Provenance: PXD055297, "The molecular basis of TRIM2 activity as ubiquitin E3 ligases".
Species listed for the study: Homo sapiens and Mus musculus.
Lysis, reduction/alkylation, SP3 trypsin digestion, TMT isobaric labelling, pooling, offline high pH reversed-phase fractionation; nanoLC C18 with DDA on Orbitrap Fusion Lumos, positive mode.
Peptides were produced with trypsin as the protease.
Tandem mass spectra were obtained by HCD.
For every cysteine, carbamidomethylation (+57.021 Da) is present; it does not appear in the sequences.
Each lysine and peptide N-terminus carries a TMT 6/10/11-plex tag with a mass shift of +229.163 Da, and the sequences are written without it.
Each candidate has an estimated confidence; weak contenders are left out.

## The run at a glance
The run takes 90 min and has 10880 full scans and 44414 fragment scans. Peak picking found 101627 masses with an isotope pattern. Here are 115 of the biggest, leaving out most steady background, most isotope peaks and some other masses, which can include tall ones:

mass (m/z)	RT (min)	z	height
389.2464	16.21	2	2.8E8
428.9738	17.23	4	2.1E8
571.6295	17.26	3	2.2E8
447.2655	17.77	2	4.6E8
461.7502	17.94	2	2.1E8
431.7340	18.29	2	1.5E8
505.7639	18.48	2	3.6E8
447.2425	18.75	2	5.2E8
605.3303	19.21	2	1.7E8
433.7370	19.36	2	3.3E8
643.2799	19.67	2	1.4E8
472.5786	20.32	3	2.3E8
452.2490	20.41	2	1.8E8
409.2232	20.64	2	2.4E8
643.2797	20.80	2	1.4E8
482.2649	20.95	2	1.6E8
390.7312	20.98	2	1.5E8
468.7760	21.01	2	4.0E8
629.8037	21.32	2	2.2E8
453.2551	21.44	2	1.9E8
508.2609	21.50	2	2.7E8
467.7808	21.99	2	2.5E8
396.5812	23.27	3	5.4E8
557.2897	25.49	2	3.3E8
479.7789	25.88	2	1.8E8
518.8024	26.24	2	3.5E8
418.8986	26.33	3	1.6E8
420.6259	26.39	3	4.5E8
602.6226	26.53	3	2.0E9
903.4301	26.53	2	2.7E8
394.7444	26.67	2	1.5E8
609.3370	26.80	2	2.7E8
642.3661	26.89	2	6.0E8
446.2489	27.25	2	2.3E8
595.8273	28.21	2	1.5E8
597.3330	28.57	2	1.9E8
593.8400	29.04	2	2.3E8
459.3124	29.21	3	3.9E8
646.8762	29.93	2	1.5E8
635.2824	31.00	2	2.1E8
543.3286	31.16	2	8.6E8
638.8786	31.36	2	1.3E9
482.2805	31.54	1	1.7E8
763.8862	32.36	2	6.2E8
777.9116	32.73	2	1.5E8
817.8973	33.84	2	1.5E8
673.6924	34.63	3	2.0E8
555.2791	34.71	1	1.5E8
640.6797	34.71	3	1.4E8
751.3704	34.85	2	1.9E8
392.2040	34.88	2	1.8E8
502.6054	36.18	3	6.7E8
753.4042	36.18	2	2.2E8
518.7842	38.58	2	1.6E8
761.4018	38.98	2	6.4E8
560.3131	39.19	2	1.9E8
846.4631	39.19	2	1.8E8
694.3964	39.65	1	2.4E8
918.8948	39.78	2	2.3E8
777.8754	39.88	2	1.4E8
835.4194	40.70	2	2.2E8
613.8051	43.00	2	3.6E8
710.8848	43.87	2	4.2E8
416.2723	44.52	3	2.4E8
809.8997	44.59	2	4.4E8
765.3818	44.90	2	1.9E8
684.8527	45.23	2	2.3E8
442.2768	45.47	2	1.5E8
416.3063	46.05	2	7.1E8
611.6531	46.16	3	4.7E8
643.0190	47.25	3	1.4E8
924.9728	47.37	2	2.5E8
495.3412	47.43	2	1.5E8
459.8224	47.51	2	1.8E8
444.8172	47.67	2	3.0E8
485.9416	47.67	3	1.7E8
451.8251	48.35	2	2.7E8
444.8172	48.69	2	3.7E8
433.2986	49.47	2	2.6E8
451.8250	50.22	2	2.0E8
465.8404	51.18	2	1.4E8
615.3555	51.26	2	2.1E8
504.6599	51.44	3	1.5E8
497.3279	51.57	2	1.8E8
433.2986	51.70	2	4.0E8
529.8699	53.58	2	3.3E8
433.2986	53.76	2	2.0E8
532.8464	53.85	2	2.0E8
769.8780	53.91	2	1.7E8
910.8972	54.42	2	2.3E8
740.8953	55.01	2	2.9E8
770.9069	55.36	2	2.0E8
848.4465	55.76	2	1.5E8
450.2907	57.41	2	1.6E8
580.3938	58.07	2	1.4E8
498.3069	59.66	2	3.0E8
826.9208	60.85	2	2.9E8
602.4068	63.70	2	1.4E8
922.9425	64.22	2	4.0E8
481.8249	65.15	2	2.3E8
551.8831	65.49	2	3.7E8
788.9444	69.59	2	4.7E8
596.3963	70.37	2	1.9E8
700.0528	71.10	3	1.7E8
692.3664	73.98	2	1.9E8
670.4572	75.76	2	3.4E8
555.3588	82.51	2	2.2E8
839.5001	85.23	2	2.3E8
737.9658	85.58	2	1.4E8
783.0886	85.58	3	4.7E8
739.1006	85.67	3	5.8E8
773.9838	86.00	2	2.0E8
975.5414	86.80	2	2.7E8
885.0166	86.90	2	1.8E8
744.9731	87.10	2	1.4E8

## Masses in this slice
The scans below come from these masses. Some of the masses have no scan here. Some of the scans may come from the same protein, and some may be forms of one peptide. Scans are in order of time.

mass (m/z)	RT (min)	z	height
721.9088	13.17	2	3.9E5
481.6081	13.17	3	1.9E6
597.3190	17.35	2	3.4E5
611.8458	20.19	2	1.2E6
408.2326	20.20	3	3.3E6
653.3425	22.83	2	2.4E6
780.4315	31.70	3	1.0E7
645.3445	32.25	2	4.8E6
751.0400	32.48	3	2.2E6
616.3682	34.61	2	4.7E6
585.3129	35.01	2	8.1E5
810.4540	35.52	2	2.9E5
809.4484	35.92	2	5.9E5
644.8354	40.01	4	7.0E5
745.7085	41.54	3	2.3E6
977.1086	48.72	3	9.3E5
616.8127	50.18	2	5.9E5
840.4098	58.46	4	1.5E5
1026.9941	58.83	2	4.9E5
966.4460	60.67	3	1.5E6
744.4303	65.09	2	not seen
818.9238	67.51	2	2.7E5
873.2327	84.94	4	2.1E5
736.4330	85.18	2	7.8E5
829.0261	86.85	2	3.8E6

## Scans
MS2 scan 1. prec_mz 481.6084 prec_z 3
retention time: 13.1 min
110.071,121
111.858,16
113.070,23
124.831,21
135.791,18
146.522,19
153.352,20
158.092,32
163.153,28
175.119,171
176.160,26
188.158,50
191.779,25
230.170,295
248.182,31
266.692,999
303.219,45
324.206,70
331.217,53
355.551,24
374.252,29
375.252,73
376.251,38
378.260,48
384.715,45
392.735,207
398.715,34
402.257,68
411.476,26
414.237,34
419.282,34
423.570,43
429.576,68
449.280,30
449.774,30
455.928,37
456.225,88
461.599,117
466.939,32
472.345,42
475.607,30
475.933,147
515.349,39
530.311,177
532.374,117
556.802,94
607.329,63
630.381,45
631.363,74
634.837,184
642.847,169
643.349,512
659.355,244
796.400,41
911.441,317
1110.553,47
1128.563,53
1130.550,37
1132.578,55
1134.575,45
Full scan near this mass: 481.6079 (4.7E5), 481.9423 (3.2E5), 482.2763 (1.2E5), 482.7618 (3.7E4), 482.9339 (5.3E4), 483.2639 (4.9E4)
Putative peptide: TAQEHDKR
Probability correct: 99%
Interpreted peaks: y2²⁺ = 266.692, b6 = 911.441, intact tag = 230.170, b4 = 659.355, y4²⁺ = 392.735, b3 = 530.311, y1 = 175.119, parent-NH3³⁺ = 475.933, H immonium = 110.071, y2 = 532.374, y7²⁺ = 556.802, b6²⁺ = 456.225, a4 = 631.363, y3²⁺ = 324.206, b2 = 402.257, b1 = 331.217, a1 = 303.219, y3-NH3 = 630.381, y2-NH3 = 515.349, b5²⁺ = 398.715, y1-NH3 = 158.092, parent-H2O³⁺ = 475.607

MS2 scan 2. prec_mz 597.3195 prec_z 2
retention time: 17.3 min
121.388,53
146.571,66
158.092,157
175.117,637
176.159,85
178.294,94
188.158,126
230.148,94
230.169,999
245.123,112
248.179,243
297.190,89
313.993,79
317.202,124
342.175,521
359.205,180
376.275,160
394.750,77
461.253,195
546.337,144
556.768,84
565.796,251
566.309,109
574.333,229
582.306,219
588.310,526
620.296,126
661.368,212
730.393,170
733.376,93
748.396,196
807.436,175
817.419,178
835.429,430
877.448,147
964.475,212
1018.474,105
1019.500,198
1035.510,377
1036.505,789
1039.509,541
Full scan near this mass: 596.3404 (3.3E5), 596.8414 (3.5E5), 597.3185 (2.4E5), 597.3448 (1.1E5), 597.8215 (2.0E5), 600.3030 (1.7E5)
Putative peptide: SGSISSSPSR
Probability correct: 99%
Interpreted peaks: intact tag = 230.169, y1 = 175.117, parent-H2O²⁺ = 588.310, y3-NH3 = 342.175, b7 = 835.429, b4 = 574.333, b5 = 661.368, b9 = 1019.500, b6 = 748.396, b3 = 461.253, y3 = 359.205, b7-H2O = 817.419, a7 = 807.436, b6-H2O = 730.393, y1-NH3 = 158.092, y9 = 877.448, a4 = 546.337, y6 = 620.296, b1 = 317.202, y2-NH3 = 245.123, y7 = 733.376

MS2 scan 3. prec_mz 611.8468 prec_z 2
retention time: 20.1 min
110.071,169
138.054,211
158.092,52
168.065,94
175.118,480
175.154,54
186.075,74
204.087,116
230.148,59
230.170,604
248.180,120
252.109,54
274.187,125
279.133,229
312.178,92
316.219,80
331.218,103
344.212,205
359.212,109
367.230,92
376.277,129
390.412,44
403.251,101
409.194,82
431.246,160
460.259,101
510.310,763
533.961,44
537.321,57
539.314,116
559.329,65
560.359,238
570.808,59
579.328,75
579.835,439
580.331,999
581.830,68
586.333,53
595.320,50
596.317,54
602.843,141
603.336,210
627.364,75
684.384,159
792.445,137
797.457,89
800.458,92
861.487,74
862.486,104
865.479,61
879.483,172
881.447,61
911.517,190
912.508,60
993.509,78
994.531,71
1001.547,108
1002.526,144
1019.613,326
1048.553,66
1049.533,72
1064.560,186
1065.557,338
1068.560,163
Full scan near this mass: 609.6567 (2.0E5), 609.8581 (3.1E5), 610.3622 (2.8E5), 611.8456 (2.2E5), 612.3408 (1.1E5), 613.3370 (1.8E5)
Putative peptide: NSPVGINHR
Probability correct: 99%
Interpreted peaks: intact tag = 230.170, y1 = 175.118, parent-NH3²⁺ = 603.336, b1 = 344.212, b7 = 911.517, y8 = 879.483, H immonium = 110.071, b2 = 431.246, b5 = 684.384, parent-H2O²⁺ = 602.843, y7 = 792.445, y4 = 539.314, a2 = 403.251, PVGI internal = 367.230, y2 = 312.178, b6 = 797.457, y3-NH3 = 409.194, a1 = 316.219, b4 = 627.364, y5 = 596.317, y1-NH3 = 158.092

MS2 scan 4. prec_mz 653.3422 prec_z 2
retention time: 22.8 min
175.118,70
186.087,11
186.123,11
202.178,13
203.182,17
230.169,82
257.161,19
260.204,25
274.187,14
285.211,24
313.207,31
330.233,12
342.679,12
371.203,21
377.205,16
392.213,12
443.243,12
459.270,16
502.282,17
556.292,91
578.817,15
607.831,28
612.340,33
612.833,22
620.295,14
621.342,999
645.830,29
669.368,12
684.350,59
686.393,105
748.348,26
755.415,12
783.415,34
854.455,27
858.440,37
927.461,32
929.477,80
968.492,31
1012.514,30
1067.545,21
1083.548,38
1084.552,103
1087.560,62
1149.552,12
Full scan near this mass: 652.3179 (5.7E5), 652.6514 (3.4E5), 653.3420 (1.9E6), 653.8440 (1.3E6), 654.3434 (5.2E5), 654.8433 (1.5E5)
Putative peptide: M[Oxidation]AGDQVANVR
Probability correct: 99%
Interpreted peaks: parent-CH4SO²⁺ = 621.342, y6 = 686.393, b4-CH4SO = 556.292, intact tag = 230.169, y9 = 929.477, y1 = 175.118, b5-CH4SO = 684.350, y8 = 858.440, y7-H2O = 783.415, b8-CH4SO = 968.492, b7-CH4SO = 854.455, b5 = 748.348, y3-NH3 = 371.203, y2-NH3 = 257.161, b1 = 377.205, y4 = 459.270, b4 = 620.295, y2 = 274.187, y7-H2O²⁺ = 392.213, y6-NH3 = 669.368

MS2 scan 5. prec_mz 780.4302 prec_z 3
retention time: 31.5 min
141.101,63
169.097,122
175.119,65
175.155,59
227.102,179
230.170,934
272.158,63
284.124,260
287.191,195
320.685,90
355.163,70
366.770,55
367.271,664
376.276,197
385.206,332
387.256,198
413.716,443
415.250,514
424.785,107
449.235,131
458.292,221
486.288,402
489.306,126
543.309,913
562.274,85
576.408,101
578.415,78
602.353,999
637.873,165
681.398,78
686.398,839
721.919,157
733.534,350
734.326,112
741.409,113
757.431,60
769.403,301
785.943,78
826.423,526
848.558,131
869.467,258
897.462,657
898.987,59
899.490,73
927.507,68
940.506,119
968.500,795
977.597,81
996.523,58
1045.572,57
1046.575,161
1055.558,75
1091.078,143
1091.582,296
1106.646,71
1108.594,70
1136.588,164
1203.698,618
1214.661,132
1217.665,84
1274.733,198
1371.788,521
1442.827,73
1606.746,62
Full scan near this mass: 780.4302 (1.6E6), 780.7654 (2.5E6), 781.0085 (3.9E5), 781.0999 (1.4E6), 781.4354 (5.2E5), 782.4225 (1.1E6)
Putative peptide: GQAGPEGAAPAPEEDKK
Probability correct: 99%
Interpreted peaks: y6²⁺ = 602.353, intact tag = 230.170, b4 = 543.309, y8²⁺ = 686.398, b9 = 968.500, y2²⁺ = 367.271, b8 = 897.462, y6 = 1203.698, b7 = 826.423, y8 = 1371.788, b2 = 415.250, b3 = 486.288, y2 = 733.534, b6 = 769.403, GPE internal = 284.124, a8 = 869.467, a3 = 458.292, a2 = 387.256, y7 = 1274.733, y1 = 376.276, b1 = 287.191, PE internal = 227.102, y7²⁺ = 637.873, b11 = 1136.588, y9²⁺ = 721.919, y3 = 848.558, y4²⁺ = 489.306, AP internal = 169.097, a9 = 940.506, a6 = 741.409, y3²⁺ = 424.785, y4 = 977.597, y11²⁺ = 785.943, y9 = 1442.827, y13²⁺+i = 899.490, y5 = 1106.646, a11 = 1108.594, AGPE internal = 355.163, y14²⁺ = 927.507, AP-CO internal = 141.101, b15 = 1606.746, y10²⁺ = 757.431, y13²⁺ = 898.987

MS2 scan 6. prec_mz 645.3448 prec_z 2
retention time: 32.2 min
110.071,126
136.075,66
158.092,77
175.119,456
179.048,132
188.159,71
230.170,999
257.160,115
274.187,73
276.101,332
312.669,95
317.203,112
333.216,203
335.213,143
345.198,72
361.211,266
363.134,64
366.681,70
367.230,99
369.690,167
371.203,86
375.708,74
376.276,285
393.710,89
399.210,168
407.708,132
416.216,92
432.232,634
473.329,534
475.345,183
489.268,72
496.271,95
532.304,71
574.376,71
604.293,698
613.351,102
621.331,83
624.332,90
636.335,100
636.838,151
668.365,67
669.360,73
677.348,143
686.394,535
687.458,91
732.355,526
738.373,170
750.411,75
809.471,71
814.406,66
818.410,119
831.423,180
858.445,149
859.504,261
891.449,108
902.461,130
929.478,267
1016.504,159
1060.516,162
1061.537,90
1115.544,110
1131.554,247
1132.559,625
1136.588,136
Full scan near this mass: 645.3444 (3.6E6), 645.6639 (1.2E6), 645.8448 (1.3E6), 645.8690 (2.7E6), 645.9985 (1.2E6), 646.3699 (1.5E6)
Compared with scan 4, the neutral mass is about 15.99 Da lighter. Recurring here: scan 4's y1, y2, y6, y8 and y9. Shifted by that mass: that scan's b1 to 361.211, b4 to 604.293, b5 to 732.355.
Putative peptide: MAGDQVANVR
Probability correct: 99%
Interpreted peaks: intact tag = 230.170, b4 = 604.293, y6 = 686.394, b5 = 732.355, y1 = 175.119, y9 = 929.478, b1 = 361.211, a1 = 333.216, b6 = 831.423, b8 = 1016.504, parent-NH3²⁺ = 636.838, y8 = 858.445, b7 = 902.461, y2-NH3 = 257.160, parent-H2O²⁺ = 636.335, y3-NH3 = 371.203, y1-NH3 = 158.092, y2 = 274.187, b3 = 489.268

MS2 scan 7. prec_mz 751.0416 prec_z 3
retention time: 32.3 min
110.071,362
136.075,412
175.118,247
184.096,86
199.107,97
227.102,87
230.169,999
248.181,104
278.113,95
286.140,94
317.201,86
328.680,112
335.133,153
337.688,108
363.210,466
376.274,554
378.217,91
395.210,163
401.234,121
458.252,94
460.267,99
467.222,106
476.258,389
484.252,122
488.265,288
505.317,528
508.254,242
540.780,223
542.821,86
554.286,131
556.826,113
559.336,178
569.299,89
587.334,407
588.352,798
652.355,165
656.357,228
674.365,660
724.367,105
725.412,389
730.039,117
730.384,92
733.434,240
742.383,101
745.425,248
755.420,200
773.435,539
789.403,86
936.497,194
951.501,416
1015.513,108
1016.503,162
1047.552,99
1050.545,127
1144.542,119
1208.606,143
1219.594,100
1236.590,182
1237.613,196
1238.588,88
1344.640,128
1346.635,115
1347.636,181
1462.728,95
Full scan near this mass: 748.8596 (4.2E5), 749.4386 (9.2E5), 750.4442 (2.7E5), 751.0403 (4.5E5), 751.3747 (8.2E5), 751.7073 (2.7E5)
Putative peptide: GNSVSVYNGEPEHM[Oxidation]EK
Probability correct: 99%
Interpreted peaks: intact tag = 230.169, y3-CH4SO = 588.352, b5 = 674.365, y1 = 376.274, b6 = 773.435, y2 = 505.317, y4-CH4SO²⁺ = 363.210, y6-CH4SO = 951.501, Y immonium = 136.075, b4 = 587.334, y6-CH4SO²⁺ = 476.258, y4-CH4SO = 725.412, H immonium = 110.071, b3 = 488.265, y6²⁺ = 508.254, b5-H2O = 656.357, b6-H2O = 755.420, b7 = 936.497, b10 = 1236.590, a4 = 559.336, y3 = 652.355, y4²⁺ = 395.210, YNG internal = 335.133, a10 = 1208.606, b8 = 1050.545, b2 = 401.234, y7 = 1144.542, y6 = 1015.513, b10-NH3 = 1219.594, a3 = 460.267, EP-CO internal = 199.107, YN internal = 278.113, EP internal = 227.102, y4 = 789.403

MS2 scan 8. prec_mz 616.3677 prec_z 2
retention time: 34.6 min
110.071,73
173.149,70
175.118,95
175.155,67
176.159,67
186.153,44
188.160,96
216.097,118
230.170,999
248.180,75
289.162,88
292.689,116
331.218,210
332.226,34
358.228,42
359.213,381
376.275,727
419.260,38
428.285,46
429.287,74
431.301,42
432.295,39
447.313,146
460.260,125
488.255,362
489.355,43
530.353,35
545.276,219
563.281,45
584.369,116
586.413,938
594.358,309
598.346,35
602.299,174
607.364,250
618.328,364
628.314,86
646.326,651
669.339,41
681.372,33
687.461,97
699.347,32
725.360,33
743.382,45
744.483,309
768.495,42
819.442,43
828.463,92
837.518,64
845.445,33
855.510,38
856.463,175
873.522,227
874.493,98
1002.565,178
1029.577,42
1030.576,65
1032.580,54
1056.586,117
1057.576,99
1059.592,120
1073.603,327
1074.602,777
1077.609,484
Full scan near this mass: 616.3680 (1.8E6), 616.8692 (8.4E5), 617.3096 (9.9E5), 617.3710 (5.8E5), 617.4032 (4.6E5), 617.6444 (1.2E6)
Putative peptide: EEGTPLK
Probability correct: 99%
Interpreted peaks: intact tag = 230.170, y3 = 586.413, y1 = 376.275, b4 = 646.326, b1 = 359.213, a4 = 618.328, b2 = 488.255, y5 = 744.483, parent-H2O²⁺ = 607.364, y6 = 873.522, b3 = 545.276, a1 = 331.218, b6 = 856.463, a2 = 460.260, y4 = 687.461, a6 = 828.463, b4-H2O = 628.314, b5 = 743.382, y2 = 489.355, y6-H2O = 855.510, b5-H2O = 725.360

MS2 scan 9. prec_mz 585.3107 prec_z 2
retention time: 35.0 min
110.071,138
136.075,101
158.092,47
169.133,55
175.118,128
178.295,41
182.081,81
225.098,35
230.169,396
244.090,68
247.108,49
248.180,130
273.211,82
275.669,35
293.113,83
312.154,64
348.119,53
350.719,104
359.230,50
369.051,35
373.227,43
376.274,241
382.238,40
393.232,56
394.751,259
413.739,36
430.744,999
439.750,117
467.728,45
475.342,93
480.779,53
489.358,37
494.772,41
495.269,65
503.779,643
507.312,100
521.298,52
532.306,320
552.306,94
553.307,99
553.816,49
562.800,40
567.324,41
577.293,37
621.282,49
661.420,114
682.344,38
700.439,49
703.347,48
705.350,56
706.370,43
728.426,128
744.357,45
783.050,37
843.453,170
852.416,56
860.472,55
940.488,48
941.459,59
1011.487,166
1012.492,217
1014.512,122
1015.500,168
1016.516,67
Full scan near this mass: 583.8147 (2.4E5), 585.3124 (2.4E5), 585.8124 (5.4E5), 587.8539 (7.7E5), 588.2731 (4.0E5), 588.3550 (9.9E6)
Putative peptide: unidentified

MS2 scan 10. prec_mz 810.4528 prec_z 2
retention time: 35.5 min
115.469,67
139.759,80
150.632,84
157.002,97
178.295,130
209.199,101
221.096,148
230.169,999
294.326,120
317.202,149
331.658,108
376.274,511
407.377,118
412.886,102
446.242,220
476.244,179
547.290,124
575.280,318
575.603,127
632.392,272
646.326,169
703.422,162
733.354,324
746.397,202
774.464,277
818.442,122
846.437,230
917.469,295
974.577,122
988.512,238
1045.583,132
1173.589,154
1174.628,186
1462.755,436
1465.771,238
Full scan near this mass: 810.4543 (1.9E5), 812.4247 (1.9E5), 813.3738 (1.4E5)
Putative peptide: SEEASLAAGQAK
Probability correct: 99%
Interpreted peaks: intact tag = 230.169, y1 = 376.274, b5 = 733.354, b3 = 575.280, b7 = 917.469, y6 = 774.464, y4 = 632.392, b8 = 988.512, b6 = 846.437, b2 = 446.242, b4 = 646.326, y5 = 703.422, b10 = 1173.589, b1 = 317.202, a3 = 547.290, y8 = 974.577, a6 = 818.442

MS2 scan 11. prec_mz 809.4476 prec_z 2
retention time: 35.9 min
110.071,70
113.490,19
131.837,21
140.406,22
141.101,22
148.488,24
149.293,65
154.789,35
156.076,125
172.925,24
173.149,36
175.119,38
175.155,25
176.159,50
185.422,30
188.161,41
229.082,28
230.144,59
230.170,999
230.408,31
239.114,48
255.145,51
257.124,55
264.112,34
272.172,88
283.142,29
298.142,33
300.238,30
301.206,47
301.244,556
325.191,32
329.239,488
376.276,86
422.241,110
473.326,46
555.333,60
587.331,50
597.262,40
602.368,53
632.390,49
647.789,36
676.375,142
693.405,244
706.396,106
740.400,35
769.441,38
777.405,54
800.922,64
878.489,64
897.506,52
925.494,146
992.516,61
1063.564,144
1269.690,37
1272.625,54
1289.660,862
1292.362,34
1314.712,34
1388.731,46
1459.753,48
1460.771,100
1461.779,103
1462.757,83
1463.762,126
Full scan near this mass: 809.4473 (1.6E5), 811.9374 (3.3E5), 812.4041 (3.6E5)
Putative peptide: VPEANGQPPVQPR
Probability correct: 90%
Interpreted peaks: intact tag = 230.170, y12 = 1289.660, a1 = 301.244, b1 = 329.239, y6 = 693.405, b7 = 925.494, y10 = 1063.564, y6-NH3 = 676.375, QPPV internal = 422.241, y2 = 272.172, y8 = 878.489, b3 = 555.333, y12-NH3 = 1272.625, y2-NH3 = 255.145, PEANGQ internal = 597.262, y1 = 175.119, PEA internal = 298.142, GQP internal = 283.142

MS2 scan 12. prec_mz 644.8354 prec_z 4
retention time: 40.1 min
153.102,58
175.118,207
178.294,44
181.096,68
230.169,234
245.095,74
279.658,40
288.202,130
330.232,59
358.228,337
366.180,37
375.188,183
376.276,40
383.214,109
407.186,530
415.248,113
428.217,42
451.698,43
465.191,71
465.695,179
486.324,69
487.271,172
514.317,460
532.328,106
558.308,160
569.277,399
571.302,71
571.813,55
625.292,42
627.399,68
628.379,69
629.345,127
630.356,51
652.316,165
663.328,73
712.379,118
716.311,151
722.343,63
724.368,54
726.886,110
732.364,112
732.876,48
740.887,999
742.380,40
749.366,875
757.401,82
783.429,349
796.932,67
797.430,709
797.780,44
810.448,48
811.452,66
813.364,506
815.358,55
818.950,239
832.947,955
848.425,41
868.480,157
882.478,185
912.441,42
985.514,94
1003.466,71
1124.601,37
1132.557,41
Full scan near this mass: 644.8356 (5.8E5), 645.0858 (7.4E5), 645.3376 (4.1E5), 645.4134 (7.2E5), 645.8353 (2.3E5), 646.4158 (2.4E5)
Putative peptide: QEAAQLDRPGQGIAVPM[Oxidation]GEAHR
Probability correct: 99%
Interpreted peaks: b12²⁺ = 740.887, b14²⁺ = 832.947, y7-CH4SO = 749.366, b13²⁺ = 797.430, y7²⁺ = 407.186, y7 = 813.364, y5 = 569.277, b1 = 358.228, intact tag = 230.169, y1 = 175.118, b15²⁺ = 882.478, y7-CH4SO²⁺ = 375.188, b2 = 487.271, y6-CH4SO = 652.316, b3 = 558.308, y6 = 716.311, b4 = 629.345, b11²⁺ = 712.379, y3 = 383.214, b7 = 985.514, b5 = 757.401, PM[Oxidation] internal = 245.095, a1 = 330.232, y8 = 912.441

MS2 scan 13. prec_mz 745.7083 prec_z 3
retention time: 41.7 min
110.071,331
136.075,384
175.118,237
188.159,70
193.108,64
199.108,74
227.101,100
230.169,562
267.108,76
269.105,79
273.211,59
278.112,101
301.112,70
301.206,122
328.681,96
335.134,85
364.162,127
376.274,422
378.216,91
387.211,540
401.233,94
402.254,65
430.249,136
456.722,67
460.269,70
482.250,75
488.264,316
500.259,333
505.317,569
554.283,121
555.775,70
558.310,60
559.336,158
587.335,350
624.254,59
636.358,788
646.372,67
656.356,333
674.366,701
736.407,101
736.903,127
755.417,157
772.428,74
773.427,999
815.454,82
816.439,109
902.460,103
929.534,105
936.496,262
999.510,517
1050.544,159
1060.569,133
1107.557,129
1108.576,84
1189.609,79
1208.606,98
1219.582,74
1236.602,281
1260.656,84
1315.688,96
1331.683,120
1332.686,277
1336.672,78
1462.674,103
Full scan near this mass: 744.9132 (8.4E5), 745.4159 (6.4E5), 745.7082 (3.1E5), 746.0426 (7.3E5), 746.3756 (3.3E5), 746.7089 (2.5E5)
Against scan 7, the neutral mass is about 16.00 Da lighter. The peaks in common include that scan's b4, b5, b6, b7, b8, b10, y1 and y2. Shifted by that mass, divided by the ion's charge: that scan's y3 to 636.358, y4²⁺ to 387.211, y6 to 999.510, y6²⁺ to 500.259.
Putative peptide: GNSVSVYNGEPEHMEK
Probability correct: 99%
Interpreted peaks: b6 = 773.427, y3 = 636.358, b5 = 674.366, y2 = 505.317, intact tag = 230.169, y4²⁺ = 387.211, y6 = 999.510, y1 = 376.274, Y immonium = 136.075, b4 = 587.335, b5-H2O = 656.356, y6²⁺ = 500.259, H immonium = 110.071, b3 = 488.264, b10 = 1236.602, b7 = 936.496, b8 = 1050.544, a4 = 559.336, b6-H2O = 755.417, b9 = 1107.557, PEH internal = 364.162, y5 = 902.460, YN internal = 278.112, EP internal = 227.101, a10 = 1208.606, b2 = 401.233, YNG internal = 335.134, HM internal = 269.105, EH internal = 267.108, EP-CO internal = 199.108, b10-NH3 = 1219.582, y7-H2O²⁺ = 555.775, a3 = 460.269, NGE internal = 301.112, a5 = 646.372

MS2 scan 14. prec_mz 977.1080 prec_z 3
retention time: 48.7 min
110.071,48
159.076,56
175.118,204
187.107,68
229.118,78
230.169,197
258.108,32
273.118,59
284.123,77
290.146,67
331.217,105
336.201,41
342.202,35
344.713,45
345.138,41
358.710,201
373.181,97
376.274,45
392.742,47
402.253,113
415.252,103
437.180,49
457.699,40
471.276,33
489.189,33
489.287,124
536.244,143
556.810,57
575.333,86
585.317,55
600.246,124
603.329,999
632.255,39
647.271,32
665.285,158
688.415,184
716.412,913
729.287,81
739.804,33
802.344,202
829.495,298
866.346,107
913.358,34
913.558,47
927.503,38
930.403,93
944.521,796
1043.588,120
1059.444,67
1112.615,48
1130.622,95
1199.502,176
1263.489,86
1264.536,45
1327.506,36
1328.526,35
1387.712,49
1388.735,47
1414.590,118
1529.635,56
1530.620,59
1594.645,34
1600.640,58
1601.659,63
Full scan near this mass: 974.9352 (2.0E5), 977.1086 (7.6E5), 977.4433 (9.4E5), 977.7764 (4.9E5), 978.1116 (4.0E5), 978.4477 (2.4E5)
Putative peptide: TASNIIDVSAADSQGM[Oxidation]EQHEYM[Oxidation]DR
Probability correct: 99%
Interpreted peaks: b4 = 603.329, b5 = 716.412, b7 = 944.521, b6 = 829.495, y1 = 175.118, y6-CH4SO = 802.344, intact tag = 230.169, a5 = 688.415, y5-CH4SO = 665.285, y4-CH4SO = 536.244, b3 = 489.287, y4 = 600.246, b8 = 1043.588, b2 = 402.253, y6 = 866.346, b1 = 331.217, y3-CH4SO = 373.181, b9 = 1130.622, y7-CH4SO = 930.403, a4 = 575.333, y5 = 729.287, ID internal = 229.118, VS internal = 187.107, y8-CH4SO = 1059.444, y2 = 290.146, y2-NH3 = 273.118, AS internal = 159.076, b4-H2O = 585.317, b12 = 1387.712, y3 = 437.180, H immonium = 110.071, b9-H2O = 1112.615, y22²⁺ = 1264.536, SAAD internal = 345.138, b7-NH3 = 927.503, y10 = 1327.506, IID internal = 342.202, b3-H2O = 471.276, y7-NH3²⁺ = 489.189, EQ internal = 258.108

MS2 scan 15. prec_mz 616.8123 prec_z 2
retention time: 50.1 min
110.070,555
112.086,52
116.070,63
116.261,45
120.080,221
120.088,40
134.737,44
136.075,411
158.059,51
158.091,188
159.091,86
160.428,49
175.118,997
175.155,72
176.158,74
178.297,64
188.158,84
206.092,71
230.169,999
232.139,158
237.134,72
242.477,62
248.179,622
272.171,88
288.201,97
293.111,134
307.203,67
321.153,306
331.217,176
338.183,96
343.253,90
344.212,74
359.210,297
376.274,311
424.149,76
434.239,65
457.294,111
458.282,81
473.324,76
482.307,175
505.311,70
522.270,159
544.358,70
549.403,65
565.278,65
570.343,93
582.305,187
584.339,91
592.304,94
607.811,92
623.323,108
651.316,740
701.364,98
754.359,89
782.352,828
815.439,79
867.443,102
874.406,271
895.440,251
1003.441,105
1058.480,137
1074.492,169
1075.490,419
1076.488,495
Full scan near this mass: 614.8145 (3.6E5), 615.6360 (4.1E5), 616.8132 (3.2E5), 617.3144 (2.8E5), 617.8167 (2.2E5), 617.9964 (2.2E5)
Putative peptide: EYEMIYR
Probability correct: 98%
Interpreted peaks: intact tag = 230.169, y1 = 175.118, b4 = 782.352, b3 = 651.316, Y immonium = 136.075, y2-NH3 = 321.153, b1 = 359.210, y6 = 874.406, b5 = 895.440, y1-NH3 = 158.091, y4 = 582.305, a1 = 331.217, b2 = 522.270, YE internal = 293.111, a3 = 623.323, a5 = 867.443, y2 = 338.183, parent-H2O²⁺ = 607.811, a4 = 754.359, YEM internal = 424.149, y4-NH3 = 565.278, y3-NH3 = 434.239, R-NH3 immonium = 112.086

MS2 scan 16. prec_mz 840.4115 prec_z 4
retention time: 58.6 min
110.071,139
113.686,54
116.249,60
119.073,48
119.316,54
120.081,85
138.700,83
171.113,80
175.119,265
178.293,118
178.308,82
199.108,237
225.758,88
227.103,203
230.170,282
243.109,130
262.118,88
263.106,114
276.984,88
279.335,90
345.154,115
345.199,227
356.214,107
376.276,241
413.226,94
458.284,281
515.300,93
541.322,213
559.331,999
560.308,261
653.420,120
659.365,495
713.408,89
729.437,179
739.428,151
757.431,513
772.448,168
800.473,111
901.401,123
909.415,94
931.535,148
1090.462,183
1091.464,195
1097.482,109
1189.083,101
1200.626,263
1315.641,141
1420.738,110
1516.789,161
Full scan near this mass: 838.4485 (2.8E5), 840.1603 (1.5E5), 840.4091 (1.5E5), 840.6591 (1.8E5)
Putative peptide: DLTPTPESSGSFQEHTVDGENQIVFTHR with an M+1 precursor
Probability correct: 90%
Interpreted peaks: b3 = 559.331, b5 = 757.431, y5 = 659.365, intact tag = 230.170, b2 = 458.284, y1 = 175.119, y10 = 1200.626, TP internal = 199.108, b1 = 345.199, b3-H2O = 541.322, PE internal = 227.103, a5 = 729.437, y6 = 772.448, b5-H2O = 739.428, y11 = 1315.641, H immonium = 110.071, NQ internal = 243.109, y3 = 413.226, F immonium = 120.081, TP-CO internal = 171.113

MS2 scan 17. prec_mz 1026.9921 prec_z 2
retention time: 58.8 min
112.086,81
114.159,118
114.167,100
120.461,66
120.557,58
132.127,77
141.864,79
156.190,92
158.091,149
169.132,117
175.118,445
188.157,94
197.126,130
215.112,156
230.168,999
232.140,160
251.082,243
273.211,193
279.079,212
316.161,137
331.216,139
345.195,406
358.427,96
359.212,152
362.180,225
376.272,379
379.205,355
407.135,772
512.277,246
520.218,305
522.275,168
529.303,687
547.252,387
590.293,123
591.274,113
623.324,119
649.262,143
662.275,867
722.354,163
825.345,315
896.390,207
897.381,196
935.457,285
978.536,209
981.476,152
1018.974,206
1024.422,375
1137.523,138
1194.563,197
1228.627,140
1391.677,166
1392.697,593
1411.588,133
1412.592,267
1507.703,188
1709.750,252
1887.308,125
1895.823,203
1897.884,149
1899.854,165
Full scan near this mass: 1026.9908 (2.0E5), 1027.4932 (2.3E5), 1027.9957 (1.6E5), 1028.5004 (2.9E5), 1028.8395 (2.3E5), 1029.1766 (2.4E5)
Putative peptide: DSDDYAQLCNIPVTGR
Probability correct: 99%
Interpreted peaks: intact tag = 230.168, b4 = 662.275, y5 = 529.303, y1 = 175.118, b1 = 345.195, b3 = 547.252, b7 = 1024.422, b5 = 825.345, y5-NH3 = 512.277, b6 = 896.390, y12 = 1391.677, y2 = 232.140, y2-NH3 = 215.112, y1-NH3 = 158.091, y11 = 1228.627, b8 = 1137.523, y3-NH3 = 316.161, b10 = 1411.588, R-NH3 immonium = 112.086

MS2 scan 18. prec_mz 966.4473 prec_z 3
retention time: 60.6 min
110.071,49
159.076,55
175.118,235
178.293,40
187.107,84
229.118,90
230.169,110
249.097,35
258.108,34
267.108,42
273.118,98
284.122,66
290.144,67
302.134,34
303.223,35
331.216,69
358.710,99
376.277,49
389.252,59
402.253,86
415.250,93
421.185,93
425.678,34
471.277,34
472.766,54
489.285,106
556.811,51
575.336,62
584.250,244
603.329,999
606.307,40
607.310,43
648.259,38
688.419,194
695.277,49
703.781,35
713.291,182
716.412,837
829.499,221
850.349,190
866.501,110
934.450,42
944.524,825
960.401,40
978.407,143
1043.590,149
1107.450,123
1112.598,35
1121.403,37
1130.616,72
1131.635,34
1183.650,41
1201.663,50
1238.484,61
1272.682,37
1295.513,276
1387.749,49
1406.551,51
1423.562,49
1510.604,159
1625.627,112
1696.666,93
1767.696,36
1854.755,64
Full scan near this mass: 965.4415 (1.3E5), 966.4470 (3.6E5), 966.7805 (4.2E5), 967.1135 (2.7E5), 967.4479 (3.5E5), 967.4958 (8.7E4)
Compared with scan 14, this peptide measures about 31.98 Da lighter. Recurring here: that scan's b4, b5, b6, b7, b8, b9, y1 and y2. Moved by the same mass: scan 14's y10 to 1295.513.
Putative peptide: TASNIIDVSAADSQGMEQHEYMDR
Probability correct: 99%
Interpreted peaks: b4 = 603.329, b5 = 716.412, b7 = 944.524, y10 = 1295.513, y4 = 584.250, y1 = 175.118, b6 = 829.499, a5 = 688.419, y6 = 850.349, y5 = 713.291, y12 = 1510.604, b8 = 1043.590, y7 = 978.407, y8 = 1107.450, y13 = 1625.627, intact tag = 230.169, b3 = 489.285, y2-NH3 = 273.118, y14 = 1696.666, y3 = 421.185, ID internal = 229.118, b2 = 402.253, VS internal = 187.107, b9 = 1130.616, b1 = 331.216, y2 = 290.144, DVS-H2O internal = 284.122, a4 = 575.336, y9 = 1238.484, AS internal = 159.076, y11-NH3 = 1406.551, b10 = 1201.663, y5-H2O = 695.277, y11 = 1423.562, H immonium = 110.071, HE internal = 267.108, b10-H2O = 1183.650, y7-H2O = 960.401, y10²⁺ = 648.259, b11 = 1272.682, y15 = 1767.696, y11-NH3²⁺ = 703.781, HE-H2O internal = 249.097, a1 = 303.223, y6²⁺ = 425.678, EQ internal = 258.108, b3-H2O = 471.277, DVS internal = 302.134

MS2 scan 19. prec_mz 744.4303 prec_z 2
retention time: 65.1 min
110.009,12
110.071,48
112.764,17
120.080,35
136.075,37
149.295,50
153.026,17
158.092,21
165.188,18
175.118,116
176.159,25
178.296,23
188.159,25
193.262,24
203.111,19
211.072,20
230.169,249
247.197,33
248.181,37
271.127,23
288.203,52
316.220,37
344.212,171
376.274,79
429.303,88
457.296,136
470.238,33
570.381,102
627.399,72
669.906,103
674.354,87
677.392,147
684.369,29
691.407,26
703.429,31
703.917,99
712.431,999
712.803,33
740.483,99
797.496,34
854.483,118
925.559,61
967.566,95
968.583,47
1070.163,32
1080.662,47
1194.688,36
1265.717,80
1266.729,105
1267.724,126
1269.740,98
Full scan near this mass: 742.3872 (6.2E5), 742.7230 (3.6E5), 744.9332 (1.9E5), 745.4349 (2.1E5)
Putative peptide: NLLGLGQQM[Oxidation]LR
Probability correct: 99%
Interpreted peaks: parent-CH4SO²⁺ = 712.431, intact tag = 230.169, b1 = 344.212, b2 = 457.296, y8-CH4SO = 854.483, y1 = 175.118, b3 = 570.381, b5 = 740.483, y9-CH4SO = 967.566, a2 = 429.303, b4 = 627.399, b7 = 925.559, y2 = 288.203, a1 = 316.220, b6 = 797.496, y1-NH3 = 158.092

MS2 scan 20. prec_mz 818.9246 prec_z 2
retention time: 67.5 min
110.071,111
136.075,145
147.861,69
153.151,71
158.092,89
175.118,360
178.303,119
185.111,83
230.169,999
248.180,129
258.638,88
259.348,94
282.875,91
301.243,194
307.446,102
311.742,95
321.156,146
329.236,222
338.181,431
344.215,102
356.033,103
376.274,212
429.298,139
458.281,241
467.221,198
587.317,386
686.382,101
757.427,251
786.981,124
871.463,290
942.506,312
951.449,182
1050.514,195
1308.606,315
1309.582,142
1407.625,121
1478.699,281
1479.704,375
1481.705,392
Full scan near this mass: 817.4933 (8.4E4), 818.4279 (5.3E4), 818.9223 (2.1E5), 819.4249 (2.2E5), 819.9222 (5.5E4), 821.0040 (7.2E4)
Putative peptide: VEEVANAVEEYR
Probability correct: 99%
Interpreted peaks: intact tag = 230.169, y2 = 338.181, b3 = 587.317, y1 = 175.118, y11 = 1308.606, b7 = 942.506, b6 = 871.463, b5 = 757.427, b2 = 458.281, b1 = 329.236, y3 = 467.221, y9 = 1050.514, a1 = 301.243, y8 = 951.449, y2-NH3 = 321.156, Y immonium = 136.075, b4 = 686.382, y1-NH3 = 158.092

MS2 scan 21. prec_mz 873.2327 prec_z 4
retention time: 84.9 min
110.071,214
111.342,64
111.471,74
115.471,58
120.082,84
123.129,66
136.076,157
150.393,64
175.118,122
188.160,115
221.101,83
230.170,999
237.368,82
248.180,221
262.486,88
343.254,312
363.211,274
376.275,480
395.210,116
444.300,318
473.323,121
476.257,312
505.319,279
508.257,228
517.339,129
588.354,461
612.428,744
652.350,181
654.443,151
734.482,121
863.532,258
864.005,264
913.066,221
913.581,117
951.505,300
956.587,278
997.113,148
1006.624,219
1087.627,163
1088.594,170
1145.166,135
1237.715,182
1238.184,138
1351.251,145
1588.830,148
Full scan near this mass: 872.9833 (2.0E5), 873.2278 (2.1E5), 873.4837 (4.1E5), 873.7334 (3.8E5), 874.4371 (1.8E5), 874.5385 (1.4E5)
Putative peptide: LTPLVLKPFGNSVSVYNGEPEHM[Oxidation]EK with an M+1 precursor
Probability correct: 95%
Interpreted peaks: intact tag = 230.170, b7²⁺ = 612.428, y1 = 376.275, y3-CH4SO = 588.354, b2 = 444.300, y6-CH4SO²⁺ = 476.257, b1 = 343.254, y6-CH4SO = 951.505, y2 = 505.319, b14²⁺ = 956.587, y4-CH4SO²⁺ = 363.211, b12²⁺ = 863.532, y6²⁺ = 508.257, b13²⁺ = 913.066, H immonium = 110.071, b19²⁺ = 1237.715, y3 = 652.350, Y immonium = 136.076, b4 = 654.443, b15-H2O²⁺ = 997.113, b9²⁺ = 734.482, y4²⁺ = 395.210, F immonium = 120.082

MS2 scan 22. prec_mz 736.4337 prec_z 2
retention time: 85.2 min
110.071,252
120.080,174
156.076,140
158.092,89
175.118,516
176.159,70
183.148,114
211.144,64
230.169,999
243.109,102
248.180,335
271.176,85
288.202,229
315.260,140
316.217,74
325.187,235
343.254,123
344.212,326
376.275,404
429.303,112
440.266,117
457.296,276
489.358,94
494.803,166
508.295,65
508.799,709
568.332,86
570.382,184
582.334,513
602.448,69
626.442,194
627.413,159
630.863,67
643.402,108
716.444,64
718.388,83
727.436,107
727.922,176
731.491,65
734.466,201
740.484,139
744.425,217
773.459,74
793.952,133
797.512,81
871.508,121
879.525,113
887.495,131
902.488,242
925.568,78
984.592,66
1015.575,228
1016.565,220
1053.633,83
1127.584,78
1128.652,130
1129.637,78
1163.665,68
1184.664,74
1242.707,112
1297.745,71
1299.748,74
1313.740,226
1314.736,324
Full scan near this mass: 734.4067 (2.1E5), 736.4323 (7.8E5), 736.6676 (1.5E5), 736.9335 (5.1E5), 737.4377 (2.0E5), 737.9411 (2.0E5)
Against scan 19, the neutral mass is about 15.99 Da lighter. Recurring here: that scan's b2, b3, b4, b5, b6, b7, y1 and y2.
Putative peptide: NLLGLGQQMLR
Probability correct: 99%
Interpreted peaks: intact tag = 230.169, y1 = 175.118, b1 = 344.212, b2 = 457.296, y8 = 902.488, y2 = 288.202, y9 = 1015.575, b3 = 570.382, parent-NH3²⁺ = 727.922, b4 = 627.413, b5 = 740.484, y10 = 1128.652, b2-NH3 = 440.266, a2 = 429.303, parent-H2O²⁺ = 727.436, y1-NH3 = 158.092, y2-NH3 = 271.176, b8 = 1053.633, b6 = 797.512, b7 = 925.568, b9 = 1184.664, a1 = 316.217, b10 = 1297.745, y9²⁺ = 508.295

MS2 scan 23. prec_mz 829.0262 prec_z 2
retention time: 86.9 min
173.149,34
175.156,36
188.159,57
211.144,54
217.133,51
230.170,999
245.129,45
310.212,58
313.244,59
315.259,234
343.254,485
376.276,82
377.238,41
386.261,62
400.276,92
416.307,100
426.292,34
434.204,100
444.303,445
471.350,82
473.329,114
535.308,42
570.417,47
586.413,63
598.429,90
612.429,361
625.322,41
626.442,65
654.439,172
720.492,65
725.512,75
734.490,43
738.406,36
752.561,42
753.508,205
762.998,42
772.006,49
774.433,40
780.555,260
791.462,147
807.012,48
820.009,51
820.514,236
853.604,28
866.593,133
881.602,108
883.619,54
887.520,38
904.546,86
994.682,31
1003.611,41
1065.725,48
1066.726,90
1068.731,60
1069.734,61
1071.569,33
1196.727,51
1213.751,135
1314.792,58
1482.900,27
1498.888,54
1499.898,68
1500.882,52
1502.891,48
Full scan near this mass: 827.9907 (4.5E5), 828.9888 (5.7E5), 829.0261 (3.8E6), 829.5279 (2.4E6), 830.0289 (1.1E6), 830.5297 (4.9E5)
Putative peptide: LTPLVLKPFGN
Probability correct: 99%
Interpreted peaks: intact tag = 230.170, b1 = 343.254, b2 = 444.303, b7²⁺ = 612.429, PLVLK internal = 780.555, parent-NH3²⁺ = 820.514, a1 = 315.259, b5 = 753.508, b4 = 654.439, y5 = 791.462, y9 = 1213.751, b6 = 866.593, a2 = 416.307, y4 = 434.204, y6 = 904.546, LK internal = 471.350, a5 = 725.512, a4 = 626.442, PLV internal = 310.212, y10 = 1314.792, PL internal = 211.144, PF-CO internal = 217.133, y9-NH3 = 1196.727, VLK internal = 570.417, PF internal = 245.129, b9²⁺ = 734.490, b10²⁺ = 762.998, y7 = 1003.611, y5-NH3 = 774.433, y6-NH3 = 887.520, b2-H2O = 426.292

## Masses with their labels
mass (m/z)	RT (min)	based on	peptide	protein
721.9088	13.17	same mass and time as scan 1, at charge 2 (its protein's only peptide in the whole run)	TAQEHDKR	Vta1 (rests on one peptide)
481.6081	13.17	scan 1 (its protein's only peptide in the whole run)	TAQEHDKR	Vta1 (rests on one peptide)
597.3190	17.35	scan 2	SGSISSSPSR	Lbr
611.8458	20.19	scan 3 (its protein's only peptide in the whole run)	NSPVGINHR	Timm17a (rests on one peptide)
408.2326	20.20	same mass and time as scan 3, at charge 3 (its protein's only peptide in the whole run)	NSPVGINHR	Timm17a (rests on one peptide)
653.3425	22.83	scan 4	M[Oxidation]AGDQVANVR	Ppp2r1b
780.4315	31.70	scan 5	GQAGPEGAAPAPEEDKK	Hyou1
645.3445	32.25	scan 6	MAGDQVANVR	Ppp2r1b
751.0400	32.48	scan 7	GNSVSVYNGEPEHM[Oxidation]EK	Lbr
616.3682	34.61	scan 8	EEGTPLK	Phc2
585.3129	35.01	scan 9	unknown	-
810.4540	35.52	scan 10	SEEASLAAGQAK	Slc7a1
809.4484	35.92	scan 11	VPEANGQPPVQPR	Slc38a10
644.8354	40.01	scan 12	QEAAQLDRPGQGIAVPM[Oxidation]GEAHR	Slc38a10
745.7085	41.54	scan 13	GNSVSVYNGEPEHMEK	Lbr
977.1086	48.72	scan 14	TASNIIDVSAADSQGM[Oxidation]EQHEYM[Oxidation]DR	Lamtor1
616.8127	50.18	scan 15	EYEMIYR	Nup62cl
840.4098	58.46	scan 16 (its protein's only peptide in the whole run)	DLTPTPESSGSFQEHTVDGENQIVFTHR with an M+1 precursor	Tnc (rests on one peptide)
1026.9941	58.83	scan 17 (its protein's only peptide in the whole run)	DSDDYAQLCNIPVTGR	Ltbp1 (rests on one peptide)
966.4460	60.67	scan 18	TASNIIDVSAADSQGMEQHEYMDR	Lamtor1
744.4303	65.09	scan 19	NLLGLGQQM[Oxidation]LR	Slc7a1
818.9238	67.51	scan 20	VEEVANAVEEYR	Nup62cl
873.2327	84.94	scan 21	LTPLVLKPFGNSVSVYNGEPEHM[Oxidation]EK with an M+1 precursor	Lbr
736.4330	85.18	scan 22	NLLGLGQQMLR	Slc7a1
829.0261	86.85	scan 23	LTPLVLKPFGN	Lbr

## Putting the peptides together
- Scans 2, 7, 13, 21 and 23: 4 peptides of Delta(14)-sterol reductase LBR (Lbr, Q3U9G9). These scans cover residues 65-74 and 127-151 of its 626 residues.
- Scans 10, 19 and 22: 2 peptides of High affinity cationic amino acid transporter 1 (Slc7a1, Q09143). These scans cover residues 5-15 and 601-612 of its 622 residues.
- Scans 11 and 12: 2 peptides of Solute carrier family 38 member 10 (Slc38a10, Q5I012). These scans cover residues 475-496 and 576-588 of its 1090 residues.
- Scans 15 and 20: 2 peptides of Nup62cl protein (Nup62cl, Q497V0). These scans cover residues 242-248 and 312-323 of its 335 residues.